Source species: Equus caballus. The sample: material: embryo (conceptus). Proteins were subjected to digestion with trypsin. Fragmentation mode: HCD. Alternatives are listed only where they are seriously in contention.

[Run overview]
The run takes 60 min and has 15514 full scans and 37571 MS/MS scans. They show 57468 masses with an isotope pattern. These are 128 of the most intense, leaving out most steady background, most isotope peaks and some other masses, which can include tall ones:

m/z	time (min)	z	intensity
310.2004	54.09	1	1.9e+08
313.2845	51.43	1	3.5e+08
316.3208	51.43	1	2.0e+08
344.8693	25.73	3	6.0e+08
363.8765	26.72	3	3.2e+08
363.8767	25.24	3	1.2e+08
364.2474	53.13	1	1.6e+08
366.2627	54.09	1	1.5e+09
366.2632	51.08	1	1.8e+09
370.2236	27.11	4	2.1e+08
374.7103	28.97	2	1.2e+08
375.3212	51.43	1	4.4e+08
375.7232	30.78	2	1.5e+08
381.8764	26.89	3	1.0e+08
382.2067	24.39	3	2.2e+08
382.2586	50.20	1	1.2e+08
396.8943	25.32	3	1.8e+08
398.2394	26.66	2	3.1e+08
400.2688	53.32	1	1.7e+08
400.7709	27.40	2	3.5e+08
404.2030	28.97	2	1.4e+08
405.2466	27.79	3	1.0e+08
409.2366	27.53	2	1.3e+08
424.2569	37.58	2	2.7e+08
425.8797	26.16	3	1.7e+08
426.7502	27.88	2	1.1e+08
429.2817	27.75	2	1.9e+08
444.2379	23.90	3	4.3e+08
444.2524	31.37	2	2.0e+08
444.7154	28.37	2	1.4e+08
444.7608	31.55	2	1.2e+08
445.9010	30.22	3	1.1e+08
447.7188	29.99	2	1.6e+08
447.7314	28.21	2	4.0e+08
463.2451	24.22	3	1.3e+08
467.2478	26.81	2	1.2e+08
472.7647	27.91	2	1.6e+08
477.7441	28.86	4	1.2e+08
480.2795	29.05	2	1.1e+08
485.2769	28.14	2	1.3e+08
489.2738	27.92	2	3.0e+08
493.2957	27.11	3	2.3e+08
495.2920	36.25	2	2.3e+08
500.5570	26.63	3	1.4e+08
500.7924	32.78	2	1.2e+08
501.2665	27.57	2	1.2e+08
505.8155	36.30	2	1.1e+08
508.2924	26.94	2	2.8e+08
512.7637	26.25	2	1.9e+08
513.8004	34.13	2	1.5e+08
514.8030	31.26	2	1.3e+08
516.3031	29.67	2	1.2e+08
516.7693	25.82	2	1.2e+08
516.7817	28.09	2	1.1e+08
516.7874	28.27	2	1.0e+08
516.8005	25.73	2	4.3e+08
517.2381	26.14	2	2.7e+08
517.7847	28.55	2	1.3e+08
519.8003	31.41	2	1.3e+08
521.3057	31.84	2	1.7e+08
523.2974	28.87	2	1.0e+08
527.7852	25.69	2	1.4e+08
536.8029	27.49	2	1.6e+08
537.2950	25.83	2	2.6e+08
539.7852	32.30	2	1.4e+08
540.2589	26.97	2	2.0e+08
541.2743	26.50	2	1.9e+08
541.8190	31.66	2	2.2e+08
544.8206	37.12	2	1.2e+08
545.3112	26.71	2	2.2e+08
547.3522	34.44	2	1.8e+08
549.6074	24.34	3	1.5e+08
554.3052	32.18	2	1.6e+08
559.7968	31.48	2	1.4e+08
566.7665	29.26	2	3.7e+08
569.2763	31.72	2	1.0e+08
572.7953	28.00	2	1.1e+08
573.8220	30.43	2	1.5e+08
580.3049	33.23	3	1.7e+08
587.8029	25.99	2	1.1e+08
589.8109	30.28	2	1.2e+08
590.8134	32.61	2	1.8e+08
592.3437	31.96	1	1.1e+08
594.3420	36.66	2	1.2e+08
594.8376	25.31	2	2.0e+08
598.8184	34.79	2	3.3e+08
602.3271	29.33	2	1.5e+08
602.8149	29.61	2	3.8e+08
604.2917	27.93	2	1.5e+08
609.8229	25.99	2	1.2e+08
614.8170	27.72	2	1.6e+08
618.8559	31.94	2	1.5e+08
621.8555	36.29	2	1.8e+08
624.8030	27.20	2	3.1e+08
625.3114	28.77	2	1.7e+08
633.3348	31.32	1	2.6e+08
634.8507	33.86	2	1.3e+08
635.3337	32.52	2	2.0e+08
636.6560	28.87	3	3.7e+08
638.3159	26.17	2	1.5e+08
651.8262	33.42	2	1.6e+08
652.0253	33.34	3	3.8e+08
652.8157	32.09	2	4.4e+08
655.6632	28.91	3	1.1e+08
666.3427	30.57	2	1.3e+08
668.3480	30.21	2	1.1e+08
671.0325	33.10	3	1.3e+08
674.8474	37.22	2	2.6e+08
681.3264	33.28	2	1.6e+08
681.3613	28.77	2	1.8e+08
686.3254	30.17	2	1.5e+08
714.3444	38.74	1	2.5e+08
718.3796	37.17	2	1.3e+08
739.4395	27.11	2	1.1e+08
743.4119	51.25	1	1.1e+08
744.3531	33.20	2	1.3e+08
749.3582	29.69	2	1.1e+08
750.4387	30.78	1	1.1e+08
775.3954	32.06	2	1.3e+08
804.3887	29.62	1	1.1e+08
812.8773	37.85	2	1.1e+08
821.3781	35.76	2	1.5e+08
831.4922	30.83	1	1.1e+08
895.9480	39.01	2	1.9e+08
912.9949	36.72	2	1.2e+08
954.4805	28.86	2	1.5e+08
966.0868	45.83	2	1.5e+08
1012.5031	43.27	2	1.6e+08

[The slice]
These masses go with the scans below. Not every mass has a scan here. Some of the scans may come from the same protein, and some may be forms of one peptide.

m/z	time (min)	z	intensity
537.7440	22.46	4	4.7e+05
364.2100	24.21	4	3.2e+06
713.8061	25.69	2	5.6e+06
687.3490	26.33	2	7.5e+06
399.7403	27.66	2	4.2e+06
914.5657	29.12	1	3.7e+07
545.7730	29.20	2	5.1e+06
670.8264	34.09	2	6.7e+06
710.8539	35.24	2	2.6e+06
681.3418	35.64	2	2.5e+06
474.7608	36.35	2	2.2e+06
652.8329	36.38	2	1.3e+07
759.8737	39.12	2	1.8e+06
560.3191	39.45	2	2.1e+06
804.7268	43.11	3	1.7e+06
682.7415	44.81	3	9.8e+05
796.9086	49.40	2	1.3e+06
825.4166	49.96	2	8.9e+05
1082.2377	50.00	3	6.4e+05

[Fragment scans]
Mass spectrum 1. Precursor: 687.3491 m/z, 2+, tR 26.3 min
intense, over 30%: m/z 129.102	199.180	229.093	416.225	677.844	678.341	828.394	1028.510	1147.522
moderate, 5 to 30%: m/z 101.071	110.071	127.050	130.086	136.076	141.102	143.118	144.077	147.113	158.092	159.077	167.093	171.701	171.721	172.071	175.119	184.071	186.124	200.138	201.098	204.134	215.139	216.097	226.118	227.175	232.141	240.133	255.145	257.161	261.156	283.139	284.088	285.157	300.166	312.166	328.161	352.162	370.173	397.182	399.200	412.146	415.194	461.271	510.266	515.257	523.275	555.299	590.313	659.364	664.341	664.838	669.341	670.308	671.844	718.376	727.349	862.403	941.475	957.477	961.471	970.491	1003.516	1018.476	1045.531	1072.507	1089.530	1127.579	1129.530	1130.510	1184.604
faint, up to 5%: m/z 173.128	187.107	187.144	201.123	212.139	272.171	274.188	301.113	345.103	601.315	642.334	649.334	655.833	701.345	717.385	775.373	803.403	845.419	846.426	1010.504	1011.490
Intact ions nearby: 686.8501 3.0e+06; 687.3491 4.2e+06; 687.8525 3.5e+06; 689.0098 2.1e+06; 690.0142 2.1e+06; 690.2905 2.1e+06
Candidates, best first:
1. IIED[Carbamidomethyl]QQESLNK (tentative, 60%)
2. IIE[Carbamidomethyl]DQQESLNK (speculative, 15%)
The fragments leave the site open.
Source protein: La ribonucleoprotein (SSB, A0A9L0S4G1), if the peptide is right
Explained peaks for the first candidate:
imm Q	101.07
y1-H2O+	129.10
y1-NH3+	130.09
y1+	147.11
a2+	199.18
b2+	227.18
y2+	261.16
y4+	461.27
y5+	590.31
parent-H2O++	678.34
y6-NH3+	701.35
y6+	718.38
y7+	846.43
y8+	1018.48
y9+	1147.52

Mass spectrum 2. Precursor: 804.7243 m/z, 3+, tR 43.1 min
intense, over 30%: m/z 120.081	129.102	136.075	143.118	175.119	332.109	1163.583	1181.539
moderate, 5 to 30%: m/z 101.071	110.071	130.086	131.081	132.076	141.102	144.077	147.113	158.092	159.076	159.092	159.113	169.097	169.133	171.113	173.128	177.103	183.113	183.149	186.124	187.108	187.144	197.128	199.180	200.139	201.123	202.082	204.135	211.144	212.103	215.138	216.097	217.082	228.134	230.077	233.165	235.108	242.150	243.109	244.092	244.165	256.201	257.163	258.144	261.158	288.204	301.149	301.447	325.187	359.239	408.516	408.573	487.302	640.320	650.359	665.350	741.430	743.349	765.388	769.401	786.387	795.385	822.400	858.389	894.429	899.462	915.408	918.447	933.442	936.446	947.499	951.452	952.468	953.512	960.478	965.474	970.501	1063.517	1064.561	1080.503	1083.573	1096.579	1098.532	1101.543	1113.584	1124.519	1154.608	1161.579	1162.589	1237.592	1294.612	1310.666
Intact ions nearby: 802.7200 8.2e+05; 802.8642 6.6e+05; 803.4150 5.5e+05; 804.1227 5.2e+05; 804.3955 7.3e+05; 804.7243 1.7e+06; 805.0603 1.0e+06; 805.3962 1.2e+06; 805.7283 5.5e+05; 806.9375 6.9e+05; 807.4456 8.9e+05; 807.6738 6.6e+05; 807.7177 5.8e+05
Candidates, best first:
1. SVNESLNNLFITEE[Carbamidomethyl]DYQALR (tentative, 50%)
2. SVNESLNNLFITEED[Carbamidomethyl]YQALR (speculative, 20%)
The fragments leave the site open.
Source protein: Clathrin heavy chain (CLTC, A0A3Q2GYQ4), if the peptide is right
Explained peaks for the first candidate:
imm Q	101.07
imm F	120.08
imm Y	136.08
y1-NH3+	158.09
a2+	159.11
b2-H2O+	169.10
y1+	175.12
b2+	187.11
y2+	288.20
b3+	301.15
y3+	359.24
y4+	487.30
y5+	650.36
y6+	765.39
b8+	858.39
y7-H2O+	933.44
y7+	951.45
y8+	1080.50
y9+	1181.54
y10+	1294.61

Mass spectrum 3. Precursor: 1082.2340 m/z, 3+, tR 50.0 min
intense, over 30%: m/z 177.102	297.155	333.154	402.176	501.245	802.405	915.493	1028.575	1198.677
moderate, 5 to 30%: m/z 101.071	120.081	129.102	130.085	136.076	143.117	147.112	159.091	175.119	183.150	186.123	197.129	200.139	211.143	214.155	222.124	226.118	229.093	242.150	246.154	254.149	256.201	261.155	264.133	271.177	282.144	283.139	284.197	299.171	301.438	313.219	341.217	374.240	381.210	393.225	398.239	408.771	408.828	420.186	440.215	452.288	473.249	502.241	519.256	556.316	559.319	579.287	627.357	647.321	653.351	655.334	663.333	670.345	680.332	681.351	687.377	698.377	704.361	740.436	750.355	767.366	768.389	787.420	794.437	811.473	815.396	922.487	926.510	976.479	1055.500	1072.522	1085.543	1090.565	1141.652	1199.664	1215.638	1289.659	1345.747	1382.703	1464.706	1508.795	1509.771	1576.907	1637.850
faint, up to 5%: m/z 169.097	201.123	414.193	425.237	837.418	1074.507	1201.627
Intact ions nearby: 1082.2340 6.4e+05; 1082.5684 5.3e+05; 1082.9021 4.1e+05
Candidates, best first:
1. [Carbamidomethyl]-FQSVPAQPGQTSPLLQYFGILLDQGQLNK (fair, 75%)
Source protein: Clathrin heavy chain (CLTC, A0A3Q2GYQ4), if the peptide is right
Explained peaks:
imm Q	101.07
imm F	120.08
y1-H2O+	129.10
y1-NH3+	130.09
imm Y	136.08
y1+	147.11
PA internal	169.10
a1+	177.10
PL-CO internal	183.15
VP internal	197.13
PL internal	211.14
LQ-CO internal	214.16
QP internal	226.12
LQ internal	242.15
y2+	261.16
QPG internal	283.14
GIL internal	284.20
PAQ internal	297.16
GQL internal	299.17
b2+	333.15
y3+	374.24
b3-H2O+	402.18
b3+	420.19
PLLQ internal	452.29
b4-H2O+	501.25
b4+	519.26
y5+	559.32
PAQPGQ internal	579.29
y6-NH3+	670.35
y6+	687.38
y7+	802.41
b7+	815.40
y8+	915.49
y9+	1028.58
y10+	1141.65
y11+	1198.68
y22++	1215.64
y12+	1345.75
y13+	1508.80

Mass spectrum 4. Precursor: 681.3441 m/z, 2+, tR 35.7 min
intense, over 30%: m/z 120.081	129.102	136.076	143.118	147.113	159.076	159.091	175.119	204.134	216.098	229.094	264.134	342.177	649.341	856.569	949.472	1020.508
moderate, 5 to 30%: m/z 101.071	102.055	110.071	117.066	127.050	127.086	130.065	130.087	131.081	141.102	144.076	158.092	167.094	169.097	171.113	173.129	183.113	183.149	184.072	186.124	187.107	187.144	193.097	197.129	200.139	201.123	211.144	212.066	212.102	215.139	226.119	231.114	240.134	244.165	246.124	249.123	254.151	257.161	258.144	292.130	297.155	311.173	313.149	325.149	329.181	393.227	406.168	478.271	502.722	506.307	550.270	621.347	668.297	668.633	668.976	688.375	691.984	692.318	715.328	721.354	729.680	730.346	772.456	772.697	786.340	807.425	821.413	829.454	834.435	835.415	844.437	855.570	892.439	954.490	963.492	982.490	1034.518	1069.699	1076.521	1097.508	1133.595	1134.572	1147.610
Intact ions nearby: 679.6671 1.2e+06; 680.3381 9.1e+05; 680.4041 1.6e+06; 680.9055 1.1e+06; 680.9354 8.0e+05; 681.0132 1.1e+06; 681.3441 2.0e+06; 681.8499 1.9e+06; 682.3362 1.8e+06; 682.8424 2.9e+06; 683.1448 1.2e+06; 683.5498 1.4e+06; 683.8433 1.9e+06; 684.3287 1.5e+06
Candidates, best first:
1. NNLAGAE[Carbamidomethyl]ELFAR (speculative, 35%)
2. NNLAGAEE[Carbamidomethyl]LFAR (speculative, 35%)
The fragments leave the site open.
Source protein: Clathrin heavy chain (CLTC, A0A3Q2GYQ4), if the peptide is right
Explained peaks for the first candidate:
imm E	102.06
imm F	120.08
y1-NH3+	158.09
y1+	175.12
b2-NH3+	212.07
b2+	229.09
b3-NH3+	325.15
b3+	342.18
y3+	393.23
y4+	506.31
y6+	821.41
y8+	949.47
y9+	1020.51
y10+	1133.60

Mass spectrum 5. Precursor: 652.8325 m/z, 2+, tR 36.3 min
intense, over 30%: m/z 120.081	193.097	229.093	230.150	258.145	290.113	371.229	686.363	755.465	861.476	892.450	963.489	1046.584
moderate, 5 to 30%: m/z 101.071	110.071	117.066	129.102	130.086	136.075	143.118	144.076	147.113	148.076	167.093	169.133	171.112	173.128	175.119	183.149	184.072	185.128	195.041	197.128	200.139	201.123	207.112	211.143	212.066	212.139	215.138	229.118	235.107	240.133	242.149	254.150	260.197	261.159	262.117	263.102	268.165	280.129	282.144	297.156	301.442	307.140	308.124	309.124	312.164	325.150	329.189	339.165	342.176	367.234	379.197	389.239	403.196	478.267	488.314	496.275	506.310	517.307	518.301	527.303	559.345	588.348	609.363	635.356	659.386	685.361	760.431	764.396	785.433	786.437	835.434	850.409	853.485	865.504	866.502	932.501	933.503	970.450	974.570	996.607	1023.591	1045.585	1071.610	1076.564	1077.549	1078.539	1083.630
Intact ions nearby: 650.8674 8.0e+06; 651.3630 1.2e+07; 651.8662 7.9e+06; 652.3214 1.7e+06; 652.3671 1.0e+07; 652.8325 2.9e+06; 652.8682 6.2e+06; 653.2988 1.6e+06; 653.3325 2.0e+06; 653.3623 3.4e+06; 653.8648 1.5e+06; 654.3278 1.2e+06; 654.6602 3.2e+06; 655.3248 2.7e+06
Candidates, best first:
1. NNLAGAEELFAR (firm, 99%)
Source protein: Clathrin heavy chain (CLTC, A0A3Q2GYQ4)
Explained peaks:
imm F	120.08
y1+	175.12
b2-NH3+	212.07
b2+	229.09
b3-NH3+	325.15
b3+	342.18
y4+	506.31
y5+	635.36
y6+	764.40
y7+	835.43
y8+	892.45
y9+	963.49
y10+	1076.56

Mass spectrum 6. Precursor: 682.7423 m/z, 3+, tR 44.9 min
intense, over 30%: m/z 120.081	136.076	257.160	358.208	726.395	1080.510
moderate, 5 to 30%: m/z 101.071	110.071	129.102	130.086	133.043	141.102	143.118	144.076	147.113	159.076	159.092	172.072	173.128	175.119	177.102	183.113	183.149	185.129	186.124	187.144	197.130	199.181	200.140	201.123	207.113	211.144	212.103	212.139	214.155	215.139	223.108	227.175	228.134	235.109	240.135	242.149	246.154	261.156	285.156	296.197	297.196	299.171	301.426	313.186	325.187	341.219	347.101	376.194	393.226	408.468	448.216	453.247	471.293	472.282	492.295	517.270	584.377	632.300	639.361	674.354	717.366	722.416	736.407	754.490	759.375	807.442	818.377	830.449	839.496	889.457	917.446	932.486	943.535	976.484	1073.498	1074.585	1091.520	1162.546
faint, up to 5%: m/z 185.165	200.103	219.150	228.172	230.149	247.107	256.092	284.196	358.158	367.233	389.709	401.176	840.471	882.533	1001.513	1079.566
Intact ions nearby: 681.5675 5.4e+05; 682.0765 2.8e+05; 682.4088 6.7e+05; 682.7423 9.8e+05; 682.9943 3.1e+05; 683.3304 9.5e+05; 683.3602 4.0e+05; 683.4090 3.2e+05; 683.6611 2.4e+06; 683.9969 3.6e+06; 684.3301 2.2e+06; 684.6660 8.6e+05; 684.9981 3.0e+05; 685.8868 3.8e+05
Candidates, best first: no reliable match
Seems to contain ions of: LLNLDGTC[Carbamidomethyl]ADSYSFVFAR, 3+, precursor 683.66. Ions: y1+ 175.12, b2+ 227.18, y2+ 246.15, b3+ 341.22, y3+ 393.23, y4+ 492.30, y5+ 639.36, y6+ 726.40, y7+ 889.46, y8+ 976.48, b10+ 1073.50, y9+ 1091.52, y10+ 1162.55

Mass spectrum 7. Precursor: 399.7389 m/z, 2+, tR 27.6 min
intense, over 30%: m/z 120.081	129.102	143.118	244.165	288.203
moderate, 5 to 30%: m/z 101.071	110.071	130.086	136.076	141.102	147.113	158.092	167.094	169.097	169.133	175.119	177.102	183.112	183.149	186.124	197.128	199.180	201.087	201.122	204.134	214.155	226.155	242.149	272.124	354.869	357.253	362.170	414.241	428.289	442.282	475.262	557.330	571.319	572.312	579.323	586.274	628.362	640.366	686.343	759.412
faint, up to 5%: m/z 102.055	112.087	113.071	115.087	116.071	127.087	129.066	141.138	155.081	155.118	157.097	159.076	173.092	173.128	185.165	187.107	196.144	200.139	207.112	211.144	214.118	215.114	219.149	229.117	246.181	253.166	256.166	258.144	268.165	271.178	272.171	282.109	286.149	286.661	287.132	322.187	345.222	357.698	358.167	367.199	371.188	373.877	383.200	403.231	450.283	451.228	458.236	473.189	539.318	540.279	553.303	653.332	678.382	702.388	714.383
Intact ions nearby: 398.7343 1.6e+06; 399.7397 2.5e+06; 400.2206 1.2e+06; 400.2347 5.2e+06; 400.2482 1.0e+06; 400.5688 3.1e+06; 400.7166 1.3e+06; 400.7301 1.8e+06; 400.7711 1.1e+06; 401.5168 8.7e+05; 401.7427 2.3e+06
Candidates, best first:
1. [Carbamidomethyl]-LAEALPK (good, 90%)
Source protein: Transcription factor BTF3 (BTF3, A0A9L0TFZ6)
Explained peaks:
imm E	102.06
y1-H2O+	129.10
y1-NH3+	130.09
a1+	143.12
y1+	147.11
a2+	214.16
y2-H2O+	226.16
b2+	242.15
y2+	244.17
AEA internal	272.12
y3+	357.25
b3+	371.19
y4+	428.29
y5-H2O+	539.32
y5+	557.33
y6+	628.36

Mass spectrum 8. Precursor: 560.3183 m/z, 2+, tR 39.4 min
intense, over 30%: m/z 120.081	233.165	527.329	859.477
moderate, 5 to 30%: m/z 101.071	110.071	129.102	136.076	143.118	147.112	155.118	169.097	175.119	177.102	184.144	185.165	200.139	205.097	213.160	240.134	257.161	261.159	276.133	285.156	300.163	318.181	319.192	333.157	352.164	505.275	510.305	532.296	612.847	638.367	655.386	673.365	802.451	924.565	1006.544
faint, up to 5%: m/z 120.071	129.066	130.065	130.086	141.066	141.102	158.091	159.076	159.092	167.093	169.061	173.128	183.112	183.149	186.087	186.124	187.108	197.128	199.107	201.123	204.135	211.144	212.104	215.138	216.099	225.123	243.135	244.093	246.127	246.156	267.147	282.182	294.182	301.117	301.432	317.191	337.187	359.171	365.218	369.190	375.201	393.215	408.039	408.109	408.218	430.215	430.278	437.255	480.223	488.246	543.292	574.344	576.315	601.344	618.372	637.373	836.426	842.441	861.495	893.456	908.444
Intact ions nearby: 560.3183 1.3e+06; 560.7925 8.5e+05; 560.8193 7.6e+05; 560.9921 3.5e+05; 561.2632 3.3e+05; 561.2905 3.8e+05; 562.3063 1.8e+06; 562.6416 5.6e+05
Candidates, best first:
1. IFGFQPLAAR (firm, 99%)
Source protein: 4-hydroxyphenylpyruvate dioxygenase (HPDL, F7CX45)
Explained peaks:
imm Q	101.07
imm F	120.08
y1-NH3+	158.09
y1+	175.12
FG-CO internal	177.10
PL-CO internal	183.15
FG internal	205.10
PL internal	211.14
a2+	233.17
y2+	246.16
b2+	261.16
FQ internal	276.13
PLA internal	282.18
y3-NH3+	300.16
y3+	317.19
b3+	318.18
GFQ internal	333.16
FGF internal	352.16
y7-NH3++	393.22
y4+	430.28
FGFQ internal	480.22
y5-NH3+	510.31
y5+	527.33
y6-NH3+	638.37
y6+	655.39
y7+	802.45
y8+	859.48
y9+	1006.54

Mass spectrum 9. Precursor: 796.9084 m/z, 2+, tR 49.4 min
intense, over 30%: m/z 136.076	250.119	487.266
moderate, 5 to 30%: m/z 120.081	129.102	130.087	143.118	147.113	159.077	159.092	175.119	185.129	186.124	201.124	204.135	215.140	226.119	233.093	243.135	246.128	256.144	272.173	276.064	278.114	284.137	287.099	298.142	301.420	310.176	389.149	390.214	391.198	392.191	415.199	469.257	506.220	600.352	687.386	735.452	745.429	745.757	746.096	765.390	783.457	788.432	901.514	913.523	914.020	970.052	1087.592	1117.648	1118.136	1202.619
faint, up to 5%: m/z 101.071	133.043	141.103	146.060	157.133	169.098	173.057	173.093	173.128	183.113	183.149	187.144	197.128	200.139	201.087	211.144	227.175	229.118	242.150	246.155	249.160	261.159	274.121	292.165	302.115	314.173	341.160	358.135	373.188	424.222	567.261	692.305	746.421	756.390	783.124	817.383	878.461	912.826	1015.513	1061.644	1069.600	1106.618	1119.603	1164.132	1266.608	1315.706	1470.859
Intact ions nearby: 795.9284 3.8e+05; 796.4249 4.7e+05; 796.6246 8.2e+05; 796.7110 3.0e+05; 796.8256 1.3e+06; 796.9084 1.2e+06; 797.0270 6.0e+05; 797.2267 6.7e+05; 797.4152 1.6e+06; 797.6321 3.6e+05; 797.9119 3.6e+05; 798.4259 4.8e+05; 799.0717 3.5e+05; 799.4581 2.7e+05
Candidates, best first:
1. NYLDWLTSIPWGK (firm, 99%)
Source protein: Lon protease homolog, mitochondrial (LONP1, F7CA98)
Explained peaks:
y1-H2O+	129.10
y1-NH3+	130.09
imm Y	136.08
y1+	147.11
imm W	159.09
SI-CO internal	173.13
SI-H2O internal	183.11
IP-CO internal	183.15
y2-H2O+	186.12
LT-CO internal	187.14
LT-H2O internal	197.13
SI internal	201.12
y2+	204.14
IP internal	211.14
LT internal	215.14
LD internal	229.12
a2+	250.12
PW-CO internal	256.14
DW-CO internal	274.12
b2+	278.11
PW internal	284.14
DW internal	302.12
PWG internal	341.16
b3-H2O+	373.19
y3+	390.21
b3+	391.20
LDW internal	415.20
y4-H2O+	469.26
y4+	487.27
b4+	506.22
y5+	600.35
y6+	687.39
b5+	692.31
y7+	788.43
y8+	901.51
y9+	1087.59
y10+	1202.62
y11+	1315.71

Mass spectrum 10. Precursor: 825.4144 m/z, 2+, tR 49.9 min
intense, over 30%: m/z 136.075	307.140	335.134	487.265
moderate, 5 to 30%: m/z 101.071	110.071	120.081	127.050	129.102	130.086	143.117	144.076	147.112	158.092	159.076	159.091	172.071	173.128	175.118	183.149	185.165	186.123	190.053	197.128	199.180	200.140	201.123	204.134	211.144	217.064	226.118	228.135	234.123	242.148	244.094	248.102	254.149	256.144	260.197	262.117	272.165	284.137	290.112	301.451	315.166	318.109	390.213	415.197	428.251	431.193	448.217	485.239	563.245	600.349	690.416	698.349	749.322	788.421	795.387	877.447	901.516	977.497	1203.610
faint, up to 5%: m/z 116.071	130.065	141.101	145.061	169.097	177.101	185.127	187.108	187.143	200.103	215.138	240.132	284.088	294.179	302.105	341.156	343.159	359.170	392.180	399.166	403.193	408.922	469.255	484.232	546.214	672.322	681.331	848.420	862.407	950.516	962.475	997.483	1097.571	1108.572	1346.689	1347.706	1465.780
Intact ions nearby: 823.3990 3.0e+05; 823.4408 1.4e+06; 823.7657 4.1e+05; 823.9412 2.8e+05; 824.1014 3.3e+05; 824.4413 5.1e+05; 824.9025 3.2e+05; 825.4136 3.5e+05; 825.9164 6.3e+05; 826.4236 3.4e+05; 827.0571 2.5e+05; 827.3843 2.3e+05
Compared with scan 9, this peptide measures about 57.01 Da heavier. The peaks in common include scan 9's y1+, y2+, y3+, y4+, y5+, y7+ and y8+. Moved by the same mass: that scan's b2+ to 335.13, b3+ to 448.22, b4+ to 563.25, b5+ to 749.32.
Candidates, best first:
1. [Carbamidomethyl]-NYLDWLTSIPWGK (good, 85%)
Source protein: Lon protease homolog, mitochondrial (LONP1, F7CA98)
Explained peaks:
y1-H2O+	129.10
y1-NH3+	130.09
imm Y	136.08
a1+	144.08
y1+	147.11
imm W	159.09
b1+	172.07
SI-CO internal	173.13
IP-CO internal	183.15
y2-H2O+	186.12
y2-NH3+	187.11
LT-CO internal	187.14
LT-H2O internal	197.13
SI internal	201.12
y2+	204.13
IP internal	211.14
LT internal	215.14
PW-CO internal	256.14
PW internal	284.14
a2+	307.14
b2-NH3+	318.11
b2+	335.13
y3+	390.21
YLD internal	392.18
LDW internal	415.20
b3-NH3+	431.19
b3+	448.22
y4-H2O+	469.26
y4+	487.27
b4-NH3+	546.21
b4+	563.25
y5+	600.35
b5+	749.32
y7+	788.42
b6+	862.41
y8+	901.52

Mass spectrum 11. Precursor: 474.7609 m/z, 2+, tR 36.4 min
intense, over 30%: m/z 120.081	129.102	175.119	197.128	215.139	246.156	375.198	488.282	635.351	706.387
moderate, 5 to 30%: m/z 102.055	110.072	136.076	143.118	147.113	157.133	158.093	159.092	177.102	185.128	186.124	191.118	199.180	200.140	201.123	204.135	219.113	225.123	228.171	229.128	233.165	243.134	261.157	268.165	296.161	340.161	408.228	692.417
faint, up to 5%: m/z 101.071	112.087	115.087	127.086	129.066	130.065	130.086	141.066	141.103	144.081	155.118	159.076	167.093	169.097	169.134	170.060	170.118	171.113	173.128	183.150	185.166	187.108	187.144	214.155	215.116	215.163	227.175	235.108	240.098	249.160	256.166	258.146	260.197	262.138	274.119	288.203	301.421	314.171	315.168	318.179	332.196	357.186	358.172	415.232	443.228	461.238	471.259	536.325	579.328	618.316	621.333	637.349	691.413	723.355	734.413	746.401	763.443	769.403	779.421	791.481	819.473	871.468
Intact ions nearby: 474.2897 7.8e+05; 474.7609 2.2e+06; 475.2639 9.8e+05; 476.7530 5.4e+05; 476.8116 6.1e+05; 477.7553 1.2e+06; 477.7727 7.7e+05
Candidates, best first:
1. ELAFLEAR (firm, 99%)
Source protein: Ethanolamine-phosphate cytidylyltransferase (PCYT2, A0A5F5PUT3)
Explained peaks:
a1+	102.06
imm R-NH3	112.09
imm F	120.08
LA-CO internal	157.13
y1-NH3+	158.09
y1+	175.12
LA internal	185.13
AF-CO internal	191.12
a2+	215.14
AF internal	219.11
b2-H2O+	225.12
y2-NH3+	229.13
FL-CO internal	233.17
b2+	243.13
y2+	246.16
FL internal	261.16
b3-H2O+	296.16
b3+	314.17
y5++	318.18
LAF internal	332.20
y3-H2O+	357.19
y3-NH3+	358.17
y3+	375.20
b4-H2O+	443.23
b4+	461.24
y4-NH3+	471.26
y4+	488.28
y5+	635.35
y6+	706.39
y7+	819.47

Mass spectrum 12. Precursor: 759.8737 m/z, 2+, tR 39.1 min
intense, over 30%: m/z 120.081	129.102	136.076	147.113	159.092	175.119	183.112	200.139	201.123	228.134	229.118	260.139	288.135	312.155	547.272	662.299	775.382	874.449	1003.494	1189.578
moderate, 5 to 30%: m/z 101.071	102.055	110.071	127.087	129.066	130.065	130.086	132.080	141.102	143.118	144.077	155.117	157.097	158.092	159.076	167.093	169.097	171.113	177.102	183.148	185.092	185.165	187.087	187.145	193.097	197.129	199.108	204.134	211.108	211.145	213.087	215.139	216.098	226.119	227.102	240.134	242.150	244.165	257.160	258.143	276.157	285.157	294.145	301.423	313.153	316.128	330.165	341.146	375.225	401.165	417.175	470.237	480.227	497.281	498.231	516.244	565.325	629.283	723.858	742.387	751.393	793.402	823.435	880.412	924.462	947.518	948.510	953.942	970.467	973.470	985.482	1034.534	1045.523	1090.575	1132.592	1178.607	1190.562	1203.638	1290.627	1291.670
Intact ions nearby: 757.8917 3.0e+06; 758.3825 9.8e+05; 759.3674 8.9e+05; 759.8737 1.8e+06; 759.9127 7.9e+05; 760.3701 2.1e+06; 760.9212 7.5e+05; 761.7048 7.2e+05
Candidates, best first:
1. EVTWEVLDGDVEK (good, 90%)
Source protein: La ribonucleoprotein (SSB, A0A9L0S4G1)
Explained peaks:
a1+	102.06
y1-H2O+	129.10
y1-NH3+	130.09
y1+	147.11
imm W	159.09
a2+	201.12
b2-H2O+	211.11
b2+	229.12
y2-H2O+	258.14
y2+	276.16
b3-H2O+	312.16
b3+	330.17
y3+	375.23
LDGD internal	401.17
TWE internal	417.18
b4-H2O+	498.23
b4+	516.24
y5+	547.27
y6+	662.30
y7+	775.38
y8+	874.45
y9-H2O+	985.48
y9+	1003.49
y10+	1189.58
y11+	1290.63

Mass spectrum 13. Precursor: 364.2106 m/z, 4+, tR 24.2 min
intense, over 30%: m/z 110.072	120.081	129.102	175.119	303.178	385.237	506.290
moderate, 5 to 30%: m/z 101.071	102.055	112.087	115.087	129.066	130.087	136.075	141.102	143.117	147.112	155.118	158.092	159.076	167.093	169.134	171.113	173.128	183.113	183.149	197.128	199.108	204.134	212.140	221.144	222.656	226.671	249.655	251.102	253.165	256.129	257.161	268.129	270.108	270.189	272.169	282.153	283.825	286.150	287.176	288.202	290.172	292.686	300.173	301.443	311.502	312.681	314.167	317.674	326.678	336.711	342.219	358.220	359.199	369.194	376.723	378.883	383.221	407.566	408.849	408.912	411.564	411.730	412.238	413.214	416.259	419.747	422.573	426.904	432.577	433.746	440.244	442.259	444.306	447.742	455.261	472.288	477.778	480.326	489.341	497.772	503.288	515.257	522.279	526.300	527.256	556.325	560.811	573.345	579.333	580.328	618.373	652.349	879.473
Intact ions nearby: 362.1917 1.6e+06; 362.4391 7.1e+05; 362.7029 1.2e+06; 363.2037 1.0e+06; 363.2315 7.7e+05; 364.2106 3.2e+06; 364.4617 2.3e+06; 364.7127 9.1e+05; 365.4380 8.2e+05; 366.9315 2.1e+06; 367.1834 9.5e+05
Candidates, best first:
1. LRHSSALGGASLGAR as its M+1 isotope (good, 90%)
Source protein: N-acetyl-D-glucosamine kinase (NAGK, A0A9L0R9Y8)
Explained peaks:
imm H	110.07
imm R-NH3	112.09
y1-NH3+	158.09
y1+	175.12
b2-NH3+	253.17
b2+	270.19
b5-H2O++	282.15
y3-NH3+	286.15
y3+	303.18
b6-H2O++	317.67
b6++	326.68
b7++	383.22
b8++	411.73
y4+	416.26
b14+++	426.90
b9++	440.24
y5+	503.29
y12-NH3++	515.26
y6-H2O+	556.33
b6+	652.35
b9+	879.47

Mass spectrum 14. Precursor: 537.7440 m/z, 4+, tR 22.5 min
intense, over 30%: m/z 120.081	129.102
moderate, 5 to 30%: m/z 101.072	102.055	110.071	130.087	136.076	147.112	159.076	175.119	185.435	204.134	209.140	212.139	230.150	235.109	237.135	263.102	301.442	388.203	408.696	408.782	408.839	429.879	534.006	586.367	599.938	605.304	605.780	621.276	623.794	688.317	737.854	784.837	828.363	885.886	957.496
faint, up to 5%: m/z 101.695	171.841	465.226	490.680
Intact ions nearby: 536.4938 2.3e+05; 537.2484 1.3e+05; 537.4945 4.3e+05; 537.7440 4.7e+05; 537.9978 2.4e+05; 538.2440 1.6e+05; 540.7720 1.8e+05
Candidates, best first:
1. TKFDSDDEHDENGASRPVK as its M+1 isotope (good, 90%)
Source protein: La ribonucleoprotein (SSB, A0A9L0S4G1)
Explained peaks:
imm E	102.06
imm H	110.07
imm F	120.08
y1-H2O+	129.10
y1-NH3+	130.09
y1+	147.11
b2-H2O+	212.14
b2+	230.15
y5+	586.37
y11++	605.30
y14++	784.84
y15++	828.36
y16++	885.89
y9+	957.50

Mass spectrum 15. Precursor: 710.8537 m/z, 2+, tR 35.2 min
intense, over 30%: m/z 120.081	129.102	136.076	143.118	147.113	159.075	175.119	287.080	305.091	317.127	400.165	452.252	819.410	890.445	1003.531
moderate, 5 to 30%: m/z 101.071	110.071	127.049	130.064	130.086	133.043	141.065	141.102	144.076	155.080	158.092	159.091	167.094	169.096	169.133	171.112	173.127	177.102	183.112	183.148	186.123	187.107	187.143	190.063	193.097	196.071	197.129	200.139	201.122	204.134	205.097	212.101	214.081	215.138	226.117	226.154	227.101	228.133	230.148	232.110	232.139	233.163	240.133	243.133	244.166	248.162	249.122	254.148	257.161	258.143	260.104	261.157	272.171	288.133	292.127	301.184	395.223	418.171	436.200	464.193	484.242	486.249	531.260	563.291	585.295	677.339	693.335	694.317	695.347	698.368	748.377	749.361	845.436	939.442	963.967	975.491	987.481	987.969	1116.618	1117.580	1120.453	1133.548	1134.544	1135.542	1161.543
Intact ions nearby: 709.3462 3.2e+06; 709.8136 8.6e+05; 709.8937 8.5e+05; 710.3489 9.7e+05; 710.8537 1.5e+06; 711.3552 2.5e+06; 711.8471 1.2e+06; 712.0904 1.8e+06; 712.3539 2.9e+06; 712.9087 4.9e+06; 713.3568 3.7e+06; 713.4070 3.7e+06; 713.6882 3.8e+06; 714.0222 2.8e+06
Candidates, best first:
1. [Carbamidomethyl]-C[Carbamidomethyl]SILAAANPAYGR (fair, 75%)
Source protein: DNA replication licensing factor MCM7 (MCM7, F7C432), if the peptide is right
Explained peaks:
imm C(cam)	133.04
imm Y	136.08
y1-NH3+	158.09
y1+	175.12
a1+	190.06
y2+	232.14
b2-H2O+	287.08
AYG internal	292.13
b2+	305.09
b3-H2O+	400.17
b3+	418.17
b4+	531.26
y5+	563.29
y6+	677.34
y7+	748.38
y8+	819.41
y9+	890.45
y10+	1003.53
y11+	1116.62

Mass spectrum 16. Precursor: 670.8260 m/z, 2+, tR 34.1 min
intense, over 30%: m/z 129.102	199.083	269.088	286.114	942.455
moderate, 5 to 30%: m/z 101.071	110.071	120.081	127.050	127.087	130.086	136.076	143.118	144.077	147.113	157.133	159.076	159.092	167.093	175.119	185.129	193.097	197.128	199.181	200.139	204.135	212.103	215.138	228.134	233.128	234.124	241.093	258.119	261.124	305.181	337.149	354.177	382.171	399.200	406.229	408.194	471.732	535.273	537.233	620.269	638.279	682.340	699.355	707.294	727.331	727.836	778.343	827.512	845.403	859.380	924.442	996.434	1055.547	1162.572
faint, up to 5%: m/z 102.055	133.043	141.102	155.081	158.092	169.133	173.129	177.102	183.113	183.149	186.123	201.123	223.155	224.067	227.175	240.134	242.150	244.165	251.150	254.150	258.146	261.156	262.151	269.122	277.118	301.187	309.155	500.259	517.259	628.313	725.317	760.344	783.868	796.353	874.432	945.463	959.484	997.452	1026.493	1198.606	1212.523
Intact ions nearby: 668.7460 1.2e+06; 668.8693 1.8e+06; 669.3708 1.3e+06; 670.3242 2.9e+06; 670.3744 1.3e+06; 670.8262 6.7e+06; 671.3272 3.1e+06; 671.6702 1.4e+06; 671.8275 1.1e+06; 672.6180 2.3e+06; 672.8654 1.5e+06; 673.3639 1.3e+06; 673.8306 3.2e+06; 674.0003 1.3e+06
Candidates, best first:
1. [Carbamidomethyl]-NNIPYFETSAK (fair, 65%)
Source protein: Ras-related protein Rab-7a (RAB7A, A0A9L0SM62), if the peptide is right
Explained peaks:
imm E	102.06
imm F	120.08
y1-H2O+	129.10
y1-NH3+	130.09
imm Y	136.08
a1+	144.08
y1+	147.11
SA internal	159.08
y2-H2O+	200.14
y2-NH3+	201.12
NI internal	228.13
PY-CO internal	233.13
a2+	258.12
PY internal	261.12
b2-NH3+	269.09
FE internal	277.12
b2+	286.11
y3+	305.18
b3-NH3+	382.17
b3+	399.20
y4+	406.23
PYF internal	408.19
y8++	471.73
y5-H2O+	517.26
y5+	535.27
PYFE internal	537.23
PYFET internal	638.28
y6+	682.34
PYFETS internal	725.32
y7+	845.40
y8-H2O+	924.44
y8+	942.46
y9+	1055.55

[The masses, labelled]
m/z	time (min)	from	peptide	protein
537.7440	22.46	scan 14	TKFDSDDEHDENGASRPVK as its M+1 isotope	SSB
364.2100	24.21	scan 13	LRHSSALGGASLGAR as its M+1 isotope	NAGK
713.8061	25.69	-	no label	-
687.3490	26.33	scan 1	IIED[Carbamidomethyl]QQESLNK (uncertain)	SSB, if the peptide is right
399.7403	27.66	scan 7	[Carbamidomethyl]-LAEALPK	BTF3
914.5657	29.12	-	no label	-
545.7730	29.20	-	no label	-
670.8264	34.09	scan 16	[Carbamidomethyl]-NNIPYFETSAK (uncertain)	RAB7A, if the peptide is right
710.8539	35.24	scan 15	[Carbamidomethyl]-C[Carbamidomethyl]SILAAANPAYGR (uncertain)	MCM7, if the peptide is right
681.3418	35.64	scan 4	NNLAGAE[Carbamidomethyl]ELFAR (only a guess)	CLTC, if the peptide is right
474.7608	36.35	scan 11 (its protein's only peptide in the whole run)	ELAFLEAR	PCYT2 (rests on one peptide)
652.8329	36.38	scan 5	NNLAGAEELFAR	CLTC
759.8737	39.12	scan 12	EVTWEVLDGDVEK	SSB
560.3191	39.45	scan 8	IFGFQPLAAR	HPDL
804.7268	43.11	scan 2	SVNESLNNLFITEE[Carbamidomethyl]DYQALR (uncertain)	CLTC, if the peptide is right
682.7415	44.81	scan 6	no label	-
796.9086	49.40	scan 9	NYLDWLTSIPWGK	LONP1
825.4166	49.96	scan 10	[Carbamidomethyl]-NYLDWLTSIPWGK	LONP1
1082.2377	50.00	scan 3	[Carbamidomethyl]-FQSVPAQPGQTSPLLQYFGILLDQGQLNK (uncertain)	CLTC, if the peptide is right

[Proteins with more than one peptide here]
- Scans 12 and 14: 2 peptides of La ribonucleoprotein (SSB, A0A9L0S4G1). These scans cover residues 311-323 and 373-391 of its 416 residues. Scan 1 may belong here too.